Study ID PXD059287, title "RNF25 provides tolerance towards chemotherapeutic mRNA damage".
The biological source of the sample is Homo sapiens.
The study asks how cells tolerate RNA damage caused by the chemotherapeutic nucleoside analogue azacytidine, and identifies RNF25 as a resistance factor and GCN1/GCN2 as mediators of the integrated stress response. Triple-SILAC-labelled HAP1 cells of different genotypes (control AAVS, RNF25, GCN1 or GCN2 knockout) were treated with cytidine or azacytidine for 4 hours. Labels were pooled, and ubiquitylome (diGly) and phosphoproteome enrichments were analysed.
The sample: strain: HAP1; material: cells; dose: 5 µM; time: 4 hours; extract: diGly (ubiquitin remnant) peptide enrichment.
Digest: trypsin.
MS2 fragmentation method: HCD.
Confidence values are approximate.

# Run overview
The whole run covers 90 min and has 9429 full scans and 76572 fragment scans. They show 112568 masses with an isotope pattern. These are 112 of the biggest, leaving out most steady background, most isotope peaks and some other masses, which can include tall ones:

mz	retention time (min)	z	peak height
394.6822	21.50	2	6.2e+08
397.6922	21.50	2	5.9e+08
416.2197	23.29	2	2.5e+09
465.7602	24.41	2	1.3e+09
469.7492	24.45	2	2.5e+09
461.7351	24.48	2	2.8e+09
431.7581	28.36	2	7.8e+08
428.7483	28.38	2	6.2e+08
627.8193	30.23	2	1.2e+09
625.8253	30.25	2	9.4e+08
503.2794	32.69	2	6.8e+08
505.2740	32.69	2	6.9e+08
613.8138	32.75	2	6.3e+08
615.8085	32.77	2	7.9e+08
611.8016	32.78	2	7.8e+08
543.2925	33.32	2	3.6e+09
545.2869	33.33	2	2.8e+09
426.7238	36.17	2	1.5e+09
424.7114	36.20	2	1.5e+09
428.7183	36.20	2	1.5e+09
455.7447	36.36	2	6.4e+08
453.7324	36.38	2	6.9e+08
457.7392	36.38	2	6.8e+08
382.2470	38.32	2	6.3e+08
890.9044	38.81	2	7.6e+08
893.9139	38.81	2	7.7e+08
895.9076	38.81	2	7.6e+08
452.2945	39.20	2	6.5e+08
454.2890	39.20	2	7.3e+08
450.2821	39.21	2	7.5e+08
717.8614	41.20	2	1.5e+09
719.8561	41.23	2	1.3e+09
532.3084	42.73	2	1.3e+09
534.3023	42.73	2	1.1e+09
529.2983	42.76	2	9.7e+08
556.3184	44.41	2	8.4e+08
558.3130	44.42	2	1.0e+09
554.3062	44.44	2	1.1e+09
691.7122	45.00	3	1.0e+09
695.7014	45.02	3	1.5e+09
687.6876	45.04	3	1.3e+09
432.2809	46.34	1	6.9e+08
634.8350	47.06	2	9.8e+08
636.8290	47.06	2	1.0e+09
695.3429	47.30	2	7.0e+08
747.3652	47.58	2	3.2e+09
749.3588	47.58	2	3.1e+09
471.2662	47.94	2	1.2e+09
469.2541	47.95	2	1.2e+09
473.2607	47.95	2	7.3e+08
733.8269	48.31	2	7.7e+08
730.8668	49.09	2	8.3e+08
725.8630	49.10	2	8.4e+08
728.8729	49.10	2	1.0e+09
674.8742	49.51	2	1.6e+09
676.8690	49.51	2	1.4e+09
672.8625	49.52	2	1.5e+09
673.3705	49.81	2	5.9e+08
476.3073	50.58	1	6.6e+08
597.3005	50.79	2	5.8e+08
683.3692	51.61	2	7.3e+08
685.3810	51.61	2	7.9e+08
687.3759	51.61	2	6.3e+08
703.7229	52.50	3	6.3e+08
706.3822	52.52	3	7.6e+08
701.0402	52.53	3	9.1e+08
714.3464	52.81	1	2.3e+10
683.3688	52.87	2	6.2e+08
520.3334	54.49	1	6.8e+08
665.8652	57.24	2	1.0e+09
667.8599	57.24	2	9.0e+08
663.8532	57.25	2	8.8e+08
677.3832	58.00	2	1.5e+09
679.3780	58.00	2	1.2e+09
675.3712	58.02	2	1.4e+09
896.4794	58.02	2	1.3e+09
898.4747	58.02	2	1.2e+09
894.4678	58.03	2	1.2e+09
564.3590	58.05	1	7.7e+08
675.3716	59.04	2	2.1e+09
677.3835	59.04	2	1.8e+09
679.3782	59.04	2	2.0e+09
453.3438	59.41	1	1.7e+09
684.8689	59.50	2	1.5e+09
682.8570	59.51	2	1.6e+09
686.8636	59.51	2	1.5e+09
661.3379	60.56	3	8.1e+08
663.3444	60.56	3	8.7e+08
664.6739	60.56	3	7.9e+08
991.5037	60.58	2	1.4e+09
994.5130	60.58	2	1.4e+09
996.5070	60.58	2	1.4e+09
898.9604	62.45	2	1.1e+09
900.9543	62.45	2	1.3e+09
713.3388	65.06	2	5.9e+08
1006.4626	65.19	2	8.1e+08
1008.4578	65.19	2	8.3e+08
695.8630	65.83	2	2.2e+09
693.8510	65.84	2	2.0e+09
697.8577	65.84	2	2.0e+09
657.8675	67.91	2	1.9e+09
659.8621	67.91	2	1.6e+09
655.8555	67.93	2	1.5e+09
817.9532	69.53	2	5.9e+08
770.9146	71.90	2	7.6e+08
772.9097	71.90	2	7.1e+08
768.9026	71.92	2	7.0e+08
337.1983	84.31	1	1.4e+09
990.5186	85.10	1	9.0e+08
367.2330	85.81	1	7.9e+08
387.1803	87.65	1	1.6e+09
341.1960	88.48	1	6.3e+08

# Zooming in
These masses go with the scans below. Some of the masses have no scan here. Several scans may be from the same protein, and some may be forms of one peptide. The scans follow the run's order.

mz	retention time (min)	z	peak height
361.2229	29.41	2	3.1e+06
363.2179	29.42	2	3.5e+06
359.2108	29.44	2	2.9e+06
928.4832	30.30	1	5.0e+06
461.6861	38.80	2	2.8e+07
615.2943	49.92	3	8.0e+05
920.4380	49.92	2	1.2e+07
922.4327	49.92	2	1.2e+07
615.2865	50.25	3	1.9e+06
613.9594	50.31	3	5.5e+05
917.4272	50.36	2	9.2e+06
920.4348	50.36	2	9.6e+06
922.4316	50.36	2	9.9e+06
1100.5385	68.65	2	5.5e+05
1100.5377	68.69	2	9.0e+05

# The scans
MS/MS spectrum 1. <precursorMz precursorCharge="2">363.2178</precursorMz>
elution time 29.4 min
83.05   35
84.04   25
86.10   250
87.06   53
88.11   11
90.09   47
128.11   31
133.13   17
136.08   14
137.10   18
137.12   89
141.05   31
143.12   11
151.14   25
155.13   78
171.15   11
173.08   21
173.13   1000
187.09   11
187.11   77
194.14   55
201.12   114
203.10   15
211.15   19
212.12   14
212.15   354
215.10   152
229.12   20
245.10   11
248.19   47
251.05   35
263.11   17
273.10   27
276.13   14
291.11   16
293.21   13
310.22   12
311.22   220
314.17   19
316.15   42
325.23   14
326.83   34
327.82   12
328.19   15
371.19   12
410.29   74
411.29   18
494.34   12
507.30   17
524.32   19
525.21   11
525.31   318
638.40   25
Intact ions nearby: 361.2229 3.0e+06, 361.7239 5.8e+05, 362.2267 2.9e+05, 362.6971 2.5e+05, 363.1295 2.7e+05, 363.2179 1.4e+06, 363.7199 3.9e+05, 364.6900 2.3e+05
ID: SLDVVGK[Label:13C(6)15N(2)] (prob. 99%)
Source protein: 5'-AMP-activated protein kinase catalytic subunit alpha-2 (PRKAA2, P54646) (or a close relative)
Identified fragments: 86.10 (immonium L/I), 137.12 (y1-H2O), 155.13 (y1), 173.13 (a2), 187.11 (DV-CO internal), 194.14 (y2-H2O), 201.12 (b2), 212.15 (y2), 215.10 (DV internal), 229.12 (LD internal), 293.21 (y3-H2O), 311.22 (y3), 314.17 (DVV internal), 316.15 (b3), 328.19 (LDV internal), 371.19 (DVVG internal), 410.29 (y4), 507.30 (y5-H2O), 525.31 (y5), 638.40 (y6)

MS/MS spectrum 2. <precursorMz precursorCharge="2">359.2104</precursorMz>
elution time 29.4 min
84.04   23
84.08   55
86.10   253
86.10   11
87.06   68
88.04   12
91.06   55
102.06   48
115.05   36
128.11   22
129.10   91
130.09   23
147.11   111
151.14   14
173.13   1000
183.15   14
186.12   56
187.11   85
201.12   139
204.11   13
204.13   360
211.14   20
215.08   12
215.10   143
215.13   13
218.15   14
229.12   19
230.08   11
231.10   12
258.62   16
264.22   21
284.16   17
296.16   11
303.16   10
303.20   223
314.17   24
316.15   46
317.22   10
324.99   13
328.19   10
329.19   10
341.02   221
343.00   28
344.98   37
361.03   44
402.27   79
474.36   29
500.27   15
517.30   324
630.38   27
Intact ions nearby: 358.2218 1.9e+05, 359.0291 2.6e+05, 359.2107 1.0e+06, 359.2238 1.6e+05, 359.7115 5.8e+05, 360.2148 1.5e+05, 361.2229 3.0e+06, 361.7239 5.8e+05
Relative to scan 1, the neutral mass is about 8.01 Da lighter. Shared peaks include scan 1's b2 and b3. Moved by the same mass: that scan's y1 to 147.11, y2 to 204.13, y3 to 303.20, y4 to 402.27, y5 to 517.30.
ID: SLDVVGK (prob. 99%)
Source protein: 5'-AMP-activated protein kinase catalytic subunit alpha-2 (PRKAA2, P54646) (or a close relative)
Identified fragments: 84.08 (immonium K-NH3), 86.10 (immonium L/I), 88.04 (immonium D), 129.10 (y1-H2O), 130.09 (y1-NH3), 147.11 (y1), 173.13 (a2), 186.12 (y2-H2O), 187.11 (y2-NH3), 201.12 (b2), 204.13 (y2), 215.10 (DV internal), 229.12 (LD internal), 303.20 (y3), 314.17 (DVV internal), 316.15 (b3), 328.19 (LDV internal), 402.27 (y4), 500.27 (y5-NH3), 517.30 (y5), 630.38 (y6)

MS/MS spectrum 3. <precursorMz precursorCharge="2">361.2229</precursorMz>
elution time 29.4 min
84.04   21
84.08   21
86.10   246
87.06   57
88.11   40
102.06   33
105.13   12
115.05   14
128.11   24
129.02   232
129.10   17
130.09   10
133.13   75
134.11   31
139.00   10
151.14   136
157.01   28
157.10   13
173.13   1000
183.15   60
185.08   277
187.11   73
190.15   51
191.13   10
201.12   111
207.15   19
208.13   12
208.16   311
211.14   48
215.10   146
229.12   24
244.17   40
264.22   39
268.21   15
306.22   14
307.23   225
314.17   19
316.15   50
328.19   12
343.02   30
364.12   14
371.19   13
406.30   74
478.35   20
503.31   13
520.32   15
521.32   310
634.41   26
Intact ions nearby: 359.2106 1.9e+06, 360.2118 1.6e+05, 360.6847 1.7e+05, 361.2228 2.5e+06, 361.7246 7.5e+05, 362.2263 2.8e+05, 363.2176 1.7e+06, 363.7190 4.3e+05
Relative to scan 2, this peptide measures about 4.02 Da heavier. The peaks in common include that scan's b2 and b3. Shifted by that mass: that scan's y1 to 151.14, y2 to 208.16, y3 to 307.23, y4 to 406.30, y5 to 521.32.
ID: SLDVVGK[Label:2H(4)] (prob. 99%)
Source protein: 5'-AMP-activated protein kinase catalytic subunit alpha-2 (PRKAA2, P54646) (or a close relative)
Identified fragments: 86.10 (immonium L/I), 129.10 (VG-CO internal), 133.13 (y1-H2O), 134.11 (y1-NH3), 151.14 (y1), 157.10 (VG internal), 173.13 (a2), 187.11 (DV-CO internal), 190.15 (y2-H2O), 191.13 (y2-NH3), 201.12 (b2), 208.16 (y2), 215.10 (DV internal), 229.12 (LD internal), 307.23 (y3), 314.17 (DVV internal), 316.15 (b3), 328.19 (LDV internal), 371.19 (DVVG internal), 406.30 (y4), 503.31 (y5-H2O), 521.32 (y5), 634.41 (y6)

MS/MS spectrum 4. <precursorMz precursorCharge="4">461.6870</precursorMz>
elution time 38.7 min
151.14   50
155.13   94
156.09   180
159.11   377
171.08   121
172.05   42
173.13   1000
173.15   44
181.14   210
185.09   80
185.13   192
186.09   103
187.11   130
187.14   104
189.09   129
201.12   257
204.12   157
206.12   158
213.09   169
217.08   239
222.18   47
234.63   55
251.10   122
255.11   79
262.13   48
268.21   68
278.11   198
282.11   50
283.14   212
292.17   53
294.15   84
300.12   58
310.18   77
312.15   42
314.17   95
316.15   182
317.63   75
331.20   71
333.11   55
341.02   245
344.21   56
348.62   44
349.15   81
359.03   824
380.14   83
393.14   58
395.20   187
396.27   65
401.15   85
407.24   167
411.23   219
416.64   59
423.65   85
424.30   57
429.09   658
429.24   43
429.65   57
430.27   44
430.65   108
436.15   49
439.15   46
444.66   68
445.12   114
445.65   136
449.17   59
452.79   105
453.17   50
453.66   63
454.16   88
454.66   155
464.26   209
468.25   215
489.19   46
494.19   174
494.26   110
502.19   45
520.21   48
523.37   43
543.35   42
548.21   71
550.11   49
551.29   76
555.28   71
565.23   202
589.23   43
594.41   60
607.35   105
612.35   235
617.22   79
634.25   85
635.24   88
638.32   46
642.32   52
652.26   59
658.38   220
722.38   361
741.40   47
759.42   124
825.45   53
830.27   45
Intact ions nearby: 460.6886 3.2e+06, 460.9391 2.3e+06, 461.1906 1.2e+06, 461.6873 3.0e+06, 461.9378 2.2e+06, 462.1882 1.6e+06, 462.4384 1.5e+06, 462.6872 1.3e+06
ID: no reliable match
Part of the spectrum fits: SLDLVTM[Oxidation]K, 2+, precursor 461.75. Ions: 201.12 (b2), 294.15 (y2), 316.15 (b3), 395.20 (y3), 429.24 (b4), 607.35 (y5), 722.38 (y6)

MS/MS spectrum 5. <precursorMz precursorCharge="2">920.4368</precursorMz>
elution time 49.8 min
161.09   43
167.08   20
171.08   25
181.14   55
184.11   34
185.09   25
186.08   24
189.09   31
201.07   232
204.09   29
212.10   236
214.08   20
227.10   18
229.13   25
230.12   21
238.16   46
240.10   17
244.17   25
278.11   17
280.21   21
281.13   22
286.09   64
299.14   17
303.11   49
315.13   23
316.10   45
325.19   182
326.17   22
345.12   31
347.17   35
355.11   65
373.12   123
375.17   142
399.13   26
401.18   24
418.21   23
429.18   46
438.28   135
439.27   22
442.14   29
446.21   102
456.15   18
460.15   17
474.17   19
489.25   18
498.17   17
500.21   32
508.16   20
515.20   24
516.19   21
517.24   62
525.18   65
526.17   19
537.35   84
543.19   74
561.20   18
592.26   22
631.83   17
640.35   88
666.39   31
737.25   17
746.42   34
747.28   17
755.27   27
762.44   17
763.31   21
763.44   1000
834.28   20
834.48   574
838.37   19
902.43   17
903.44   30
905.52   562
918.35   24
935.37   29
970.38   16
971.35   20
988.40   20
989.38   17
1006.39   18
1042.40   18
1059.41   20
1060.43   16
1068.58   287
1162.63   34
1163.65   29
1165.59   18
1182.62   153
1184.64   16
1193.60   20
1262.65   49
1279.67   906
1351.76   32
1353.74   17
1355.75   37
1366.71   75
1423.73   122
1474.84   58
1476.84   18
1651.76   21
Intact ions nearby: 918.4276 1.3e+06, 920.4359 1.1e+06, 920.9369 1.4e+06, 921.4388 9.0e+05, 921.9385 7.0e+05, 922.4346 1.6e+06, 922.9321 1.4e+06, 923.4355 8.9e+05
ID: TSC[+125.0477]GSPNYAAPEVISGR[+6.0201] (prob. 90%)
Source protein: 5'-AMP-activated protein kinase catalytic subunit alpha-2 (PRKAA2, P54646) (or a close relative)
Identified fragments: 161.09 (a2), 167.08 (SP-H2O internal), 171.08 (b2-H2O), 181.14 (y1), 184.11 (PN-CO internal), 185.09 (SP internal), 189.09 (b2), 212.10 (PN internal), 227.10 (PE internal), 238.16 (y2), 278.11 (NY internal), 281.13 (SPN-H2O internal), 286.09 (C[+125.0477]G internal), 299.14 (SPN internal), 316.10 (SC[+125.0477] internal), 325.19 (y3), 326.17 (PEV internal), 355.11 (SC[+125.0477]G-H2O internal), 373.12 (SC[+125.0477]G internal), 375.17 (PNY internal), 399.13 (b3-H2O), 438.28 (y4), 446.21 (PNYA internal), 456.15 (b4-H2O), 460.15 (SC[+125.0477]GS internal), 474.17 (b4), 517.24 (PNYAA internal), 537.35 (y5), 543.19 (b5-H2O), 561.20 (b5), 631.83 (y12-NH3++), 640.35 (y12++), 666.39 (y6), 746.42 (y7-NH3), 755.27 (b7-NH3), 763.44 (y7), 834.48 (y8), 905.52 (y9), 1006.39 (b9), 1059.41 (b10-H2O), 1068.58 (y10), 1165.59 (y11-NH3), 1182.62 (y11), 1262.65 (y12-NH3), 1279.67 (y12), 1366.71 (y13), 1423.73 (y14)

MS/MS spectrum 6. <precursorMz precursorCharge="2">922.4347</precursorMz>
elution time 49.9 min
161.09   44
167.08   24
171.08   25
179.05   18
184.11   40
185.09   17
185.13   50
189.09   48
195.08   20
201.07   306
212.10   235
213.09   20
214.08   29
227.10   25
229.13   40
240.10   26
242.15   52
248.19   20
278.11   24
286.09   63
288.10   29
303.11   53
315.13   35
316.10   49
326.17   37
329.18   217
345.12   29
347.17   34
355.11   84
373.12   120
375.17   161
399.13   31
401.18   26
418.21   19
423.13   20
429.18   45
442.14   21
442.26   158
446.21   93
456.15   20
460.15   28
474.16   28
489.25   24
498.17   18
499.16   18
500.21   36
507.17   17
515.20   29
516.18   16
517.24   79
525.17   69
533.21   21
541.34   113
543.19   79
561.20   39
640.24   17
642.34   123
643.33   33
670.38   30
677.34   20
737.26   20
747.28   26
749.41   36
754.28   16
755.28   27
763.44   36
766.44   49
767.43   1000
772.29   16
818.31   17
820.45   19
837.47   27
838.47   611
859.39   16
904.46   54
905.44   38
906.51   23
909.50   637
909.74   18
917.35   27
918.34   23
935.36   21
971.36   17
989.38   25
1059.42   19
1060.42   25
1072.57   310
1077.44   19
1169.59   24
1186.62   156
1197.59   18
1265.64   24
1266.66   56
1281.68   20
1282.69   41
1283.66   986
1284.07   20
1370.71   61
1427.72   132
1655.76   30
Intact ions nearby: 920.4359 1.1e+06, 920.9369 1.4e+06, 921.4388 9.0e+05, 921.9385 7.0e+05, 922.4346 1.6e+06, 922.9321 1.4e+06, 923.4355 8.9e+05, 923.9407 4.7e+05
Relative to scan 5, the neutral mass is about 4.00 Da heavier. Recurring here: that scan's b2, b4 and b5. Shifted by that mass: that scan's y2 to 242.15, y3 to 329.18, y4 to 442.26, y5 to 541.34, y6 to 670.38.
ID: TSC[+125.0477]GSPNYAAPEVISGR[+10.0083] (prob. 90%)
Source protein: 5'-AMP-activated protein kinase catalytic subunit alpha-2 (PRKAA2, P54646) (or a close relative)
Identified fragments: 161.09 (a2), 167.08 (SP-H2O internal), 171.08 (b2-H2O), 184.11 (PN-CO internal), 185.09 (SP internal), 185.13 (y1), 189.09 (b2), 212.10 (PN internal), 227.10 (PE internal), 242.15 (y2), 278.11 (NY internal), 286.09 (C[+125.0477]G internal), 288.10 (SC[+125.0477]-CO internal), 316.10 (SC[+125.0477] internal), 326.17 (PEV internal), 329.18 (y3), 355.11 (SC[+125.0477]G-H2O internal), 373.12 (SC[+125.0477]G internal), 375.17 (PNY internal), 399.13 (b3-H2O), 442.26 (y4), 446.21 (PNYA internal), 456.15 (b4-H2O), 460.15 (SC[+125.0477]GS internal), 474.16 (b4), 517.24 (PNYAA internal), 541.34 (y5), 543.19 (b5-H2O), 561.20 (b5), 640.24 (b6-H2O), 642.34 (y12++), 670.38 (y6), 677.34 (y13-NH3++), 749.41 (y7-H2O), 754.28 (b7-H2O), 767.43 (y7), 772.29 (b7), 820.45 (y8-H2O), 838.47 (y8), 909.50 (y9), 917.35 (b8-H2O), 918.34 (b8-NH3), 935.36 (b8), 989.38 (b9-NH3), 1059.42 (b10-H2O), 1060.42 (b10-H2O M+1), 1072.57 (y10), 1077.44 (b10), 1169.59 (y11-NH3), 1186.62 (y11), 1265.64 (y12-H2O), 1283.66 (y12), 1370.71 (y13), 1427.72 (y14), 1655.76 (y15)

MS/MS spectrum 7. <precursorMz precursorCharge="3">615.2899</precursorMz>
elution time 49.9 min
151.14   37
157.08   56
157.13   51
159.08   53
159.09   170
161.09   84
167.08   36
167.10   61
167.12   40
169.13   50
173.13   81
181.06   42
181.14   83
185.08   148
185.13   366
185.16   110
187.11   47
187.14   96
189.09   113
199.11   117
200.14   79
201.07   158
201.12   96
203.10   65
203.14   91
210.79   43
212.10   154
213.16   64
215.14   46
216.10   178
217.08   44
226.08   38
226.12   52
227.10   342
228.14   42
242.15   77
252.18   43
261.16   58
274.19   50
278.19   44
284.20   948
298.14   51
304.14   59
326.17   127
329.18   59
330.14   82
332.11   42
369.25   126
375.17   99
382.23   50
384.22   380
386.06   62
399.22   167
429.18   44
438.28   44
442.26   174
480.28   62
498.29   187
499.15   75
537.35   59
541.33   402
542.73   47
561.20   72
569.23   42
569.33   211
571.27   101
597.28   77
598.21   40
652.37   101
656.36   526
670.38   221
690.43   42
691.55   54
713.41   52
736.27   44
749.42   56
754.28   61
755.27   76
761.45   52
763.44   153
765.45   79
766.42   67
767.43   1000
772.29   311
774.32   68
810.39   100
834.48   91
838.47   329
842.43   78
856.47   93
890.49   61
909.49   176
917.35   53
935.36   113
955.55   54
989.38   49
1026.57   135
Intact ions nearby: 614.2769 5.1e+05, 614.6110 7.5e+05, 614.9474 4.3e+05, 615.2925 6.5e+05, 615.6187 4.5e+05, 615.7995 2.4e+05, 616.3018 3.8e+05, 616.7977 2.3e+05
Same neutral mass as scan 6, in a different charge state and at about the same time. Recurring here: that scan's y1, y2, y3, y4, y5, y6, y7 and y8.
ID: TSC[+125.0477]GSPNYAAPEVISGR[+10.0083] (prob. 90%)
Source protein: 5'-AMP-activated protein kinase catalytic subunit alpha-2 (PRKAA2, P54646) (or a close relative)
Identified fragments: 161.09 (a2), 167.12 (y1-H2O), 185.13 (y1), 189.09 (b2), 242.15 (y2), 298.14 (APE internal), 326.17 (PEV internal), 329.18 (y3), 375.17 (PNY internal), 384.22 (y7++), 442.26 (y4), 541.33 (y5), 561.20 (b5), 652.37 (y6-H2O), 670.38 (y6), 749.42 (y7-H2O), 754.28 (b7-H2O), 755.27 (b7-NH3), 767.43 (y7), 772.29 (b7), 838.47 (y8), 917.35 (b8-H2O), 935.36 (b8), 989.38 (b9-NH3)

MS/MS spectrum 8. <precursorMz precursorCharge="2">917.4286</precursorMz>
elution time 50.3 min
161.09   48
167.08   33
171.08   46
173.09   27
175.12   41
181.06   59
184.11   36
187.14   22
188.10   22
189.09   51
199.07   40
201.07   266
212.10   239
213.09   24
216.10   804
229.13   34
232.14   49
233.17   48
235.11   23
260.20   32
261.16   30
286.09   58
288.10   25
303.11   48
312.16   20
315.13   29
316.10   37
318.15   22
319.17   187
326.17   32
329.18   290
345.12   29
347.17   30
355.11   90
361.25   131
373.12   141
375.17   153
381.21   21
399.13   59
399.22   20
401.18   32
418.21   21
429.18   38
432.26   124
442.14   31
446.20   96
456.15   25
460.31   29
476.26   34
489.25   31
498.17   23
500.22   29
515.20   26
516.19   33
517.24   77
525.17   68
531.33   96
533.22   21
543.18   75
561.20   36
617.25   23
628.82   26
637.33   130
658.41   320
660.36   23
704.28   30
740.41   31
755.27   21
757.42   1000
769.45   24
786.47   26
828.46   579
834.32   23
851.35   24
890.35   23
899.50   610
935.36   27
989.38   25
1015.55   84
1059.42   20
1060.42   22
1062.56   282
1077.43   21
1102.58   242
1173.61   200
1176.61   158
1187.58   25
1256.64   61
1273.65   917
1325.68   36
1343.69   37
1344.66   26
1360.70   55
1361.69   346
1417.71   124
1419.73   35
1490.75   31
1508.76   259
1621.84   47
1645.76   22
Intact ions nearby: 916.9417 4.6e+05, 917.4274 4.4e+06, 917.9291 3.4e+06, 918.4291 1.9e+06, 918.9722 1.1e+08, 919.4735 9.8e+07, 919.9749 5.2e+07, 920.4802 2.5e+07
Against scan 5, this peptide measures about 6.02 Da lighter. Shared peaks include scan 5's b2 and b5. Moved by the same mass: that scan's y1 to 175.12, y2 to 232.14, y3 to 319.17, y4 to 432.26, y5 to 531.33.
ID: TSC[+125.0477]GSPNYAAPEVISGR (prob. 90%)
Source protein: 5'-AMP-activated protein kinase catalytic subunit alpha-2 (PRKAA2, P54646) (or a close relative)
Identified fragments: 161.09 (a2), 171.08 (b2-H2O), 175.12 (y1), 184.11 (PN-CO internal), 189.09 (b2), 212.10 (PN internal), 232.14 (y2), 235.11 (YA internal), 286.09 (C[+125.0477]G internal), 288.10 (SC[+125.0477]-CO internal), 316.10 (SC[+125.0477] internal), 319.17 (y3), 326.17 (PEV internal), 355.11 (SC[+125.0477]G-H2O internal), 373.12 (SC[+125.0477]G internal), 375.17 (PNY internal), 399.13 (b3-H2O), 432.26 (y4), 446.20 (PNYA internal), 456.15 (b4-H2O), 517.24 (PNYAA internal), 531.33 (y5), 543.18 (b5-H2O), 561.20 (b5), 628.82 (y12-NH3++), 637.33 (y12++), 660.36 (y6), 755.27 (b7-NH3), 757.42 (y7), 828.46 (y8), 899.50 (y9), 935.36 (b8), 1059.42 (b10-H2O), 1060.42 (b10-H2O M+1), 1062.56 (y10), 1077.43 (b10), 1176.61 (y11), 1256.64 (y12-NH3), 1273.65 (y12), 1360.70 (y13), 1417.71 (y14), 1645.76 (y15)

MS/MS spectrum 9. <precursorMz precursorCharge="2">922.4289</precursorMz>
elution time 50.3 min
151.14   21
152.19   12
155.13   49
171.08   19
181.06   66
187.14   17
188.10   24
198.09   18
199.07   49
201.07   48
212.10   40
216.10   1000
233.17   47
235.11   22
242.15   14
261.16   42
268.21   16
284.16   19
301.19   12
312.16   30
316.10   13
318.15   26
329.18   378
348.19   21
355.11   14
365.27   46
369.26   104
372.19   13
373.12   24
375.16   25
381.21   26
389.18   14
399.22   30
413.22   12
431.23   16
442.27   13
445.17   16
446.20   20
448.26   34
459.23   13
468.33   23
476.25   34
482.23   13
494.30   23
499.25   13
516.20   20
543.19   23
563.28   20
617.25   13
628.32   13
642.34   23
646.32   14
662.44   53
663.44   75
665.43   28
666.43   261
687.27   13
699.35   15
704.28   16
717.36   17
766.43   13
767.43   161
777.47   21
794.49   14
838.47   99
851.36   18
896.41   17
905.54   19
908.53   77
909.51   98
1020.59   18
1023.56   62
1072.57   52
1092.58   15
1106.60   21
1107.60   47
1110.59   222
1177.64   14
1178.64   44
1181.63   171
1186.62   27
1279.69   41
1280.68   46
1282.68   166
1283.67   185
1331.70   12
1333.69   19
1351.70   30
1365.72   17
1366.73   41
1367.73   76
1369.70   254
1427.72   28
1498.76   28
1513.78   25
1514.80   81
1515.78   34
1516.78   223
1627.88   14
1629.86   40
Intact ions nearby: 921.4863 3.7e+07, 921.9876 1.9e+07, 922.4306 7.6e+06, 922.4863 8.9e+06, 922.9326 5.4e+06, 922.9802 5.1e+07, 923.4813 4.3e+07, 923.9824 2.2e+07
Same neutral mass as scan 7, at another charge and at about the same time. Recurring here: scan 7's y2, y3, y4, y7 and y8.
ID: TSC[+125.0477]GSPNYAAPEVISGR[+10.0083] (prob. 90%)
Source protein: 5'-AMP-activated protein kinase catalytic subunit alpha-2 (PRKAA2, P54646) (or a close relative)
Identified fragments: 171.08 (b2-H2O), 242.15 (y2), 312.16 (y3-NH3), 329.18 (y3), 355.11 (SC[+125.0477]G-H2O internal), 373.12 (SC[+125.0477]G internal), 442.27 (y4), 446.20 (PNYA internal), 543.19 (b5-H2O), 642.34 (y12++), 767.43 (y7), 838.47 (y8), 909.51 (y9), 1072.57 (y10), 1186.62 (y11), 1283.67 (y12), 1427.72 (y14)

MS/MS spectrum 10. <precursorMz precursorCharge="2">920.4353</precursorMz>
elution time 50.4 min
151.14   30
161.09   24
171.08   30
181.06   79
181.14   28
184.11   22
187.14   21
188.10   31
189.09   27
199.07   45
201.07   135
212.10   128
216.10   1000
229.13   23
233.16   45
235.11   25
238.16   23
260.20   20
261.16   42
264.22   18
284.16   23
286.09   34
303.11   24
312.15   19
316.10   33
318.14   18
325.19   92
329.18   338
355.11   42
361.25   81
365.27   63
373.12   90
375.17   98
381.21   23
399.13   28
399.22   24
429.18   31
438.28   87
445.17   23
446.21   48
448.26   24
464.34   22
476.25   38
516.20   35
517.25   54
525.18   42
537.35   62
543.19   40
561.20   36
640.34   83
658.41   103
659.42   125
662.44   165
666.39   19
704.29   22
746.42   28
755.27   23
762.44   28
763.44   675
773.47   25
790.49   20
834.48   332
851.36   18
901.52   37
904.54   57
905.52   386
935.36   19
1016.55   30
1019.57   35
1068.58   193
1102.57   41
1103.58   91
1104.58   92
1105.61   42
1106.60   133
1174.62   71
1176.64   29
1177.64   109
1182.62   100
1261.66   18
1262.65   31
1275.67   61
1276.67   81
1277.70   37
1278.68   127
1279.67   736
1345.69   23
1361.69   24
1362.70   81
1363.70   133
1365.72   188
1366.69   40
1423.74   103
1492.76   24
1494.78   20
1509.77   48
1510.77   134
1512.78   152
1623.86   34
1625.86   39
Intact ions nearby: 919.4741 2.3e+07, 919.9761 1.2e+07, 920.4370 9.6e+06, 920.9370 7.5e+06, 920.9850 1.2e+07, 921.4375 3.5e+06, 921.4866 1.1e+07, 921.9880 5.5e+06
The same precursor as scan 5. The peaks in common include that scan's y7, y8, y9, y10, y11, y12, y12++ and y14.
ID: TSC[+125.0477]GSPNYAAPEVISGR[+6.0201] (prob. 90%)
Source protein: 5'-AMP-activated protein kinase catalytic subunit alpha-2 (PRKAA2, P54646) (or a close relative)
Identified fragments: 161.09 (a2), 171.08 (b2-H2O), 181.14 (y1), 189.09 (b2), 238.16 (y2), 325.19 (y3), 355.11 (SC[+125.0477]G-H2O internal), 373.12 (SC[+125.0477]G internal), 375.17 (PNY internal), 399.13 (b3-H2O), 438.28 (y4), 446.21 (PNYA internal), 537.35 (y5), 543.19 (b5-H2O), 561.20 (b5), 640.34 (y12++), 666.39 (y6), 746.42 (y7-NH3), 755.27 (b7-NH3), 763.44 (y7), 834.48 (y8), 905.52 (y9), 935.36 (b8), 1068.58 (y10), 1182.62 (y11), 1261.66 (y12-H2O), 1262.65 (y12-NH3), 1279.67 (y12), 1423.74 (y14)

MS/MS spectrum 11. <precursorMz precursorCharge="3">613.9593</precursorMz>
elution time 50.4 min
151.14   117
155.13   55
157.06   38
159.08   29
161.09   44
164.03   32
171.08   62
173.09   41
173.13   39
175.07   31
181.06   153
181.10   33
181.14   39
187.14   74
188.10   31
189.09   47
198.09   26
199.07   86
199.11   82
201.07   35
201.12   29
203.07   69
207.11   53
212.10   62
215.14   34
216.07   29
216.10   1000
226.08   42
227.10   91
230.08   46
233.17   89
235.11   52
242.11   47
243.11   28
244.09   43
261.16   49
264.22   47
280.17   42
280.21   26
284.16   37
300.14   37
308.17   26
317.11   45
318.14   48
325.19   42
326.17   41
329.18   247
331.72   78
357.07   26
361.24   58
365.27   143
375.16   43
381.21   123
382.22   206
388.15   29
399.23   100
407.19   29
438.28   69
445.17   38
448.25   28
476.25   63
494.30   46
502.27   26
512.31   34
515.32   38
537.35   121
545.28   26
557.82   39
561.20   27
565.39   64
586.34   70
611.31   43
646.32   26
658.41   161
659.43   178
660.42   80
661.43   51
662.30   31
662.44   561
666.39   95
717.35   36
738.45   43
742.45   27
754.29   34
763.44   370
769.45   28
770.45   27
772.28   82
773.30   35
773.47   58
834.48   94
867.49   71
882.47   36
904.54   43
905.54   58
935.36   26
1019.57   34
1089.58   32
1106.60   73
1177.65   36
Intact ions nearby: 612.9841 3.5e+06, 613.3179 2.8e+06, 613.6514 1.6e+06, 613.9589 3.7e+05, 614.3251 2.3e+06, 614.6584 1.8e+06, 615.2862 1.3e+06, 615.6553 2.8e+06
Same neutral mass as scan 10, in a different charge state and at about the same time. The peaks in common include that scan's b8, y1, y3, y4, y5, y6, y7 and y8.
ID: TSC[+125.0477]GSPNYAAPEVISGR[+6.0201] (prob. 90%)
Source protein: 5'-AMP-activated protein kinase catalytic subunit alpha-2 (PRKAA2, P54646) (or a close relative)
Identified fragments: 161.09 (a2), 171.08 (b2-H2O), 181.14 (y1), 189.09 (b2), 308.17 (y3-NH3), 325.19 (y3), 382.22 (y7++), 438.28 (y4), 537.35 (y5), 561.20 (b5), 666.39 (y6), 754.29 (b7-H2O), 763.44 (y7), 772.28 (b7), 834.48 (y8), 935.36 (b8)

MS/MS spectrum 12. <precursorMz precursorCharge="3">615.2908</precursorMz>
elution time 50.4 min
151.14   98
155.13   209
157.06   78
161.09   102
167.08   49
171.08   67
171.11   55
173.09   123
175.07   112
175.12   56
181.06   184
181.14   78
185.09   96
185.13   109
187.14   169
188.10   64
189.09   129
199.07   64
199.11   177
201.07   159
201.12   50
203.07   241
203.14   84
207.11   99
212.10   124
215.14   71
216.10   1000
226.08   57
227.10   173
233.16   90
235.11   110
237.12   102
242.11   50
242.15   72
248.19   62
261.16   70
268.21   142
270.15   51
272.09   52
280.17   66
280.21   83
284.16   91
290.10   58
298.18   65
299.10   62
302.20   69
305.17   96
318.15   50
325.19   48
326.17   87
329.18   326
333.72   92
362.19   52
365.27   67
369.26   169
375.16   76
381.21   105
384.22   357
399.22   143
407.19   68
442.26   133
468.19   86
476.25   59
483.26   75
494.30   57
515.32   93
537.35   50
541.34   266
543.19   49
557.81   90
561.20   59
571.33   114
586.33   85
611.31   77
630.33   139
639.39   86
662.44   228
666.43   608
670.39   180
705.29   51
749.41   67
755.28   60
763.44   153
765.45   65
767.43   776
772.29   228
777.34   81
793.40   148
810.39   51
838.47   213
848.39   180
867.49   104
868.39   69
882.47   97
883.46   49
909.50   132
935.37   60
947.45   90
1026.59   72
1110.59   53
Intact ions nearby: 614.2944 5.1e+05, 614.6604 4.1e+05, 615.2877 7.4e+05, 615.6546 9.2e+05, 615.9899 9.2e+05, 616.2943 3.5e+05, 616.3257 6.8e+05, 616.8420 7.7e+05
Same precursor as scan 7 and at about the same time. Recurring here: scan 7's y2, y3, y4, y5, y6, y7, y7++ and y8.
ID: TSC[+125.0477]GSPNYAAPEVISGR[+10.0083] (prob. 90%)
Source protein: 5'-AMP-activated protein kinase catalytic subunit alpha-2 (PRKAA2, P54646) (or a close relative)
Identified fragments: 161.09 (a2), 171.08 (b2-H2O), 185.13 (y1), 189.09 (b2), 242.11 (GSP internal), 242.15 (y2), 326.17 (PEV internal), 329.18 (y3), 384.22 (y7++), 442.26 (y4), 541.34 (y5), 543.19 (b5-H2O), 561.20 (b5), 670.39 (y6), 749.41 (y7-H2O), 767.43 (y7), 772.29 (b7), 838.47 (y8), 909.50 (y9), 935.37 (b8)

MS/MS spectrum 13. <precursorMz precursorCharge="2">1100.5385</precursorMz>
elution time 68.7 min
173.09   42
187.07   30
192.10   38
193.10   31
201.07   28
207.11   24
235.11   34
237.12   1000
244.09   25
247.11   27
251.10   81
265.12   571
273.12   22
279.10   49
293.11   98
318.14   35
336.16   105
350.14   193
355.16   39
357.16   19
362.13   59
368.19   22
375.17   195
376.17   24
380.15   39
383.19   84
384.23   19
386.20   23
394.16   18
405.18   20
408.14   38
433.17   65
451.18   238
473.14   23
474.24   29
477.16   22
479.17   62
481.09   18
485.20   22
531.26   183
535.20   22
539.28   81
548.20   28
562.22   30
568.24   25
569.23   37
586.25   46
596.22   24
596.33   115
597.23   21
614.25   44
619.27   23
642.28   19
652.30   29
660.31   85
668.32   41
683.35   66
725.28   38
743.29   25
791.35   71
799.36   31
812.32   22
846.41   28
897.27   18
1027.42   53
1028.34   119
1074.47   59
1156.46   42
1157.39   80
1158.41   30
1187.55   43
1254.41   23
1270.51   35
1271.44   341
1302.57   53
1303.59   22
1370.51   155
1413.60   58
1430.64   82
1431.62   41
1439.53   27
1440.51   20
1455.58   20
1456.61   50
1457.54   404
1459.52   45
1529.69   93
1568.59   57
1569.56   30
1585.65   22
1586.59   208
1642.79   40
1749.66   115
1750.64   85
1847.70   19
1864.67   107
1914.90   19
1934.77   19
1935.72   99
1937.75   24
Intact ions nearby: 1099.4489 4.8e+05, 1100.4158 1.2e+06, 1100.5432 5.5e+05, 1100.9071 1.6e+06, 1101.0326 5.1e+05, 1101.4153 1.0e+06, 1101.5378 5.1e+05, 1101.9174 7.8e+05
ID: TAIGNTLVQDIC[+125.0477]YSPDTQK[+8.0142] (prob. 90%)
Source protein: Phenazine biosynthesis-like domain-containing protein (PBLD, P30039)
Identified fragments: 173.09 (b2), 384.23 (y3), 683.35 (y6), 846.41 (y7), 1074.47 (y8), 1187.55 (y9), 1302.57 (y10), 1413.60 (y11-NH3), 1430.64 (y11), 1529.69 (y12), 1642.79 (y13), 1914.90 (y16)

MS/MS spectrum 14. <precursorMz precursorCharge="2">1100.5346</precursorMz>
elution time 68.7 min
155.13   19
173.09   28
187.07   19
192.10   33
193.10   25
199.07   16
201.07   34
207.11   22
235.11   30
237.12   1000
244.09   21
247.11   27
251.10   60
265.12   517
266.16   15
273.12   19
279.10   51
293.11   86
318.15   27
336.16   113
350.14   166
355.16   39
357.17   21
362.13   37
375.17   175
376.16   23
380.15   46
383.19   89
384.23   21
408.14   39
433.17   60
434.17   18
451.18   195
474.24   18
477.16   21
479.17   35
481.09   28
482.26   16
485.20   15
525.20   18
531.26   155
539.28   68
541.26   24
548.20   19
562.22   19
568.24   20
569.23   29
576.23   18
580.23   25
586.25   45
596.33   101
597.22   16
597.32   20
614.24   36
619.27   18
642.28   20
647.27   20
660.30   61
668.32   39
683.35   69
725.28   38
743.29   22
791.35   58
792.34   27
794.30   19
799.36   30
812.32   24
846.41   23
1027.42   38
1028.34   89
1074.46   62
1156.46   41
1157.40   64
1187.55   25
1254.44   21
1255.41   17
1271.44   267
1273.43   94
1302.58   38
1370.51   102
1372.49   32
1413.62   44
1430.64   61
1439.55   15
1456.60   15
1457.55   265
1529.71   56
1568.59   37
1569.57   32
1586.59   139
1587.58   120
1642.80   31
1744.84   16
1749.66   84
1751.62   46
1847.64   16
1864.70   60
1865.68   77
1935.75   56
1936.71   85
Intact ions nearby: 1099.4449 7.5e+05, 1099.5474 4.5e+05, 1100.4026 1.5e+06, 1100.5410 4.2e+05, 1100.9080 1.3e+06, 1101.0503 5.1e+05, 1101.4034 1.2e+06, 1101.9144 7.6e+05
The same precursor as scan 13 and at about the same time. The peaks in common include that scan's y6, y7, y8, y9, y10, y11, y12 and y13.
ID: TAIGNTLVQDIC[+125.0477]YSPDTQK[+8.0142] (prob. 90%)
Source protein: Phenazine biosynthesis-like domain-containing protein (PBLD, P30039)
Identified fragments: 155.13 (y1), 173.09 (b2), 266.16 (y2-NH3), 384.23 (y3), 541.26 (b6-NH3), 683.35 (y6), 846.41 (y7), 1074.46 (y8), 1187.55 (y9), 1302.58 (y10), 1413.62 (y11-NH3), 1430.64 (y11), 1529.71 (y12), 1642.80 (y13)

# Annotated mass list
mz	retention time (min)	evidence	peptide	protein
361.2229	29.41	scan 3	SLDVVGK[Label:2H(4)]	PRKAA2 (or a close relative)
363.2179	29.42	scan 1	SLDVVGK[Label:13C(6)15N(2)]	PRKAA2 (or a close relative)
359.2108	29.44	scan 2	SLDVVGK	PRKAA2 (or a close relative)
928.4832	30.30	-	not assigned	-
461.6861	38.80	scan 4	not assigned	-
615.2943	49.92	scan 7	TSC[+125.0477]GSPNYAAPEVISGR[+10.0083]	PRKAA2 (or a close relative)
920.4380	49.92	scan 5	TSC[+125.0477]GSPNYAAPEVISGR[+6.0201]	PRKAA2 (or a close relative)
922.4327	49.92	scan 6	TSC[+125.0477]GSPNYAAPEVISGR[+10.0083]	PRKAA2 (or a close relative)
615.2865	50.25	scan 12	TSC[+125.0477]GSPNYAAPEVISGR[+10.0083]	PRKAA2 (or a close relative)
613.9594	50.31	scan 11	TSC[+125.0477]GSPNYAAPEVISGR[+6.0201]	PRKAA2 (or a close relative)
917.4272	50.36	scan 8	TSC[+125.0477]GSPNYAAPEVISGR	PRKAA2 (or a close relative)
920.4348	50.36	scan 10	TSC[+125.0477]GSPNYAAPEVISGR[+6.0201]	PRKAA2 (or a close relative)
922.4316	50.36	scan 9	TSC[+125.0477]GSPNYAAPEVISGR[+10.0083]	PRKAA2 (or a close relative)
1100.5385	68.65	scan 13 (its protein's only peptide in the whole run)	TAIGNTLVQDIC[+125.0477]YSPDTQK[+8.0142]	PBLD (rests on one peptide)
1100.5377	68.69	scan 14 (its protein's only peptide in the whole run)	TAIGNTLVQDIC[+125.0477]YSPDTQK[+8.0142]	PBLD (rests on one peptide)

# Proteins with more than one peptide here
- Scans 1, 2, 3, 5, 6, 7, 8, 9, 10, 11 and 12: 2 peptides of 5'-AMP-activated protein kinase catalytic subunit alpha-2 (PRKAA2, P54646). These scans cover residues 54-60 and 172-188 of its 552 residues. Each could also come from a close relative.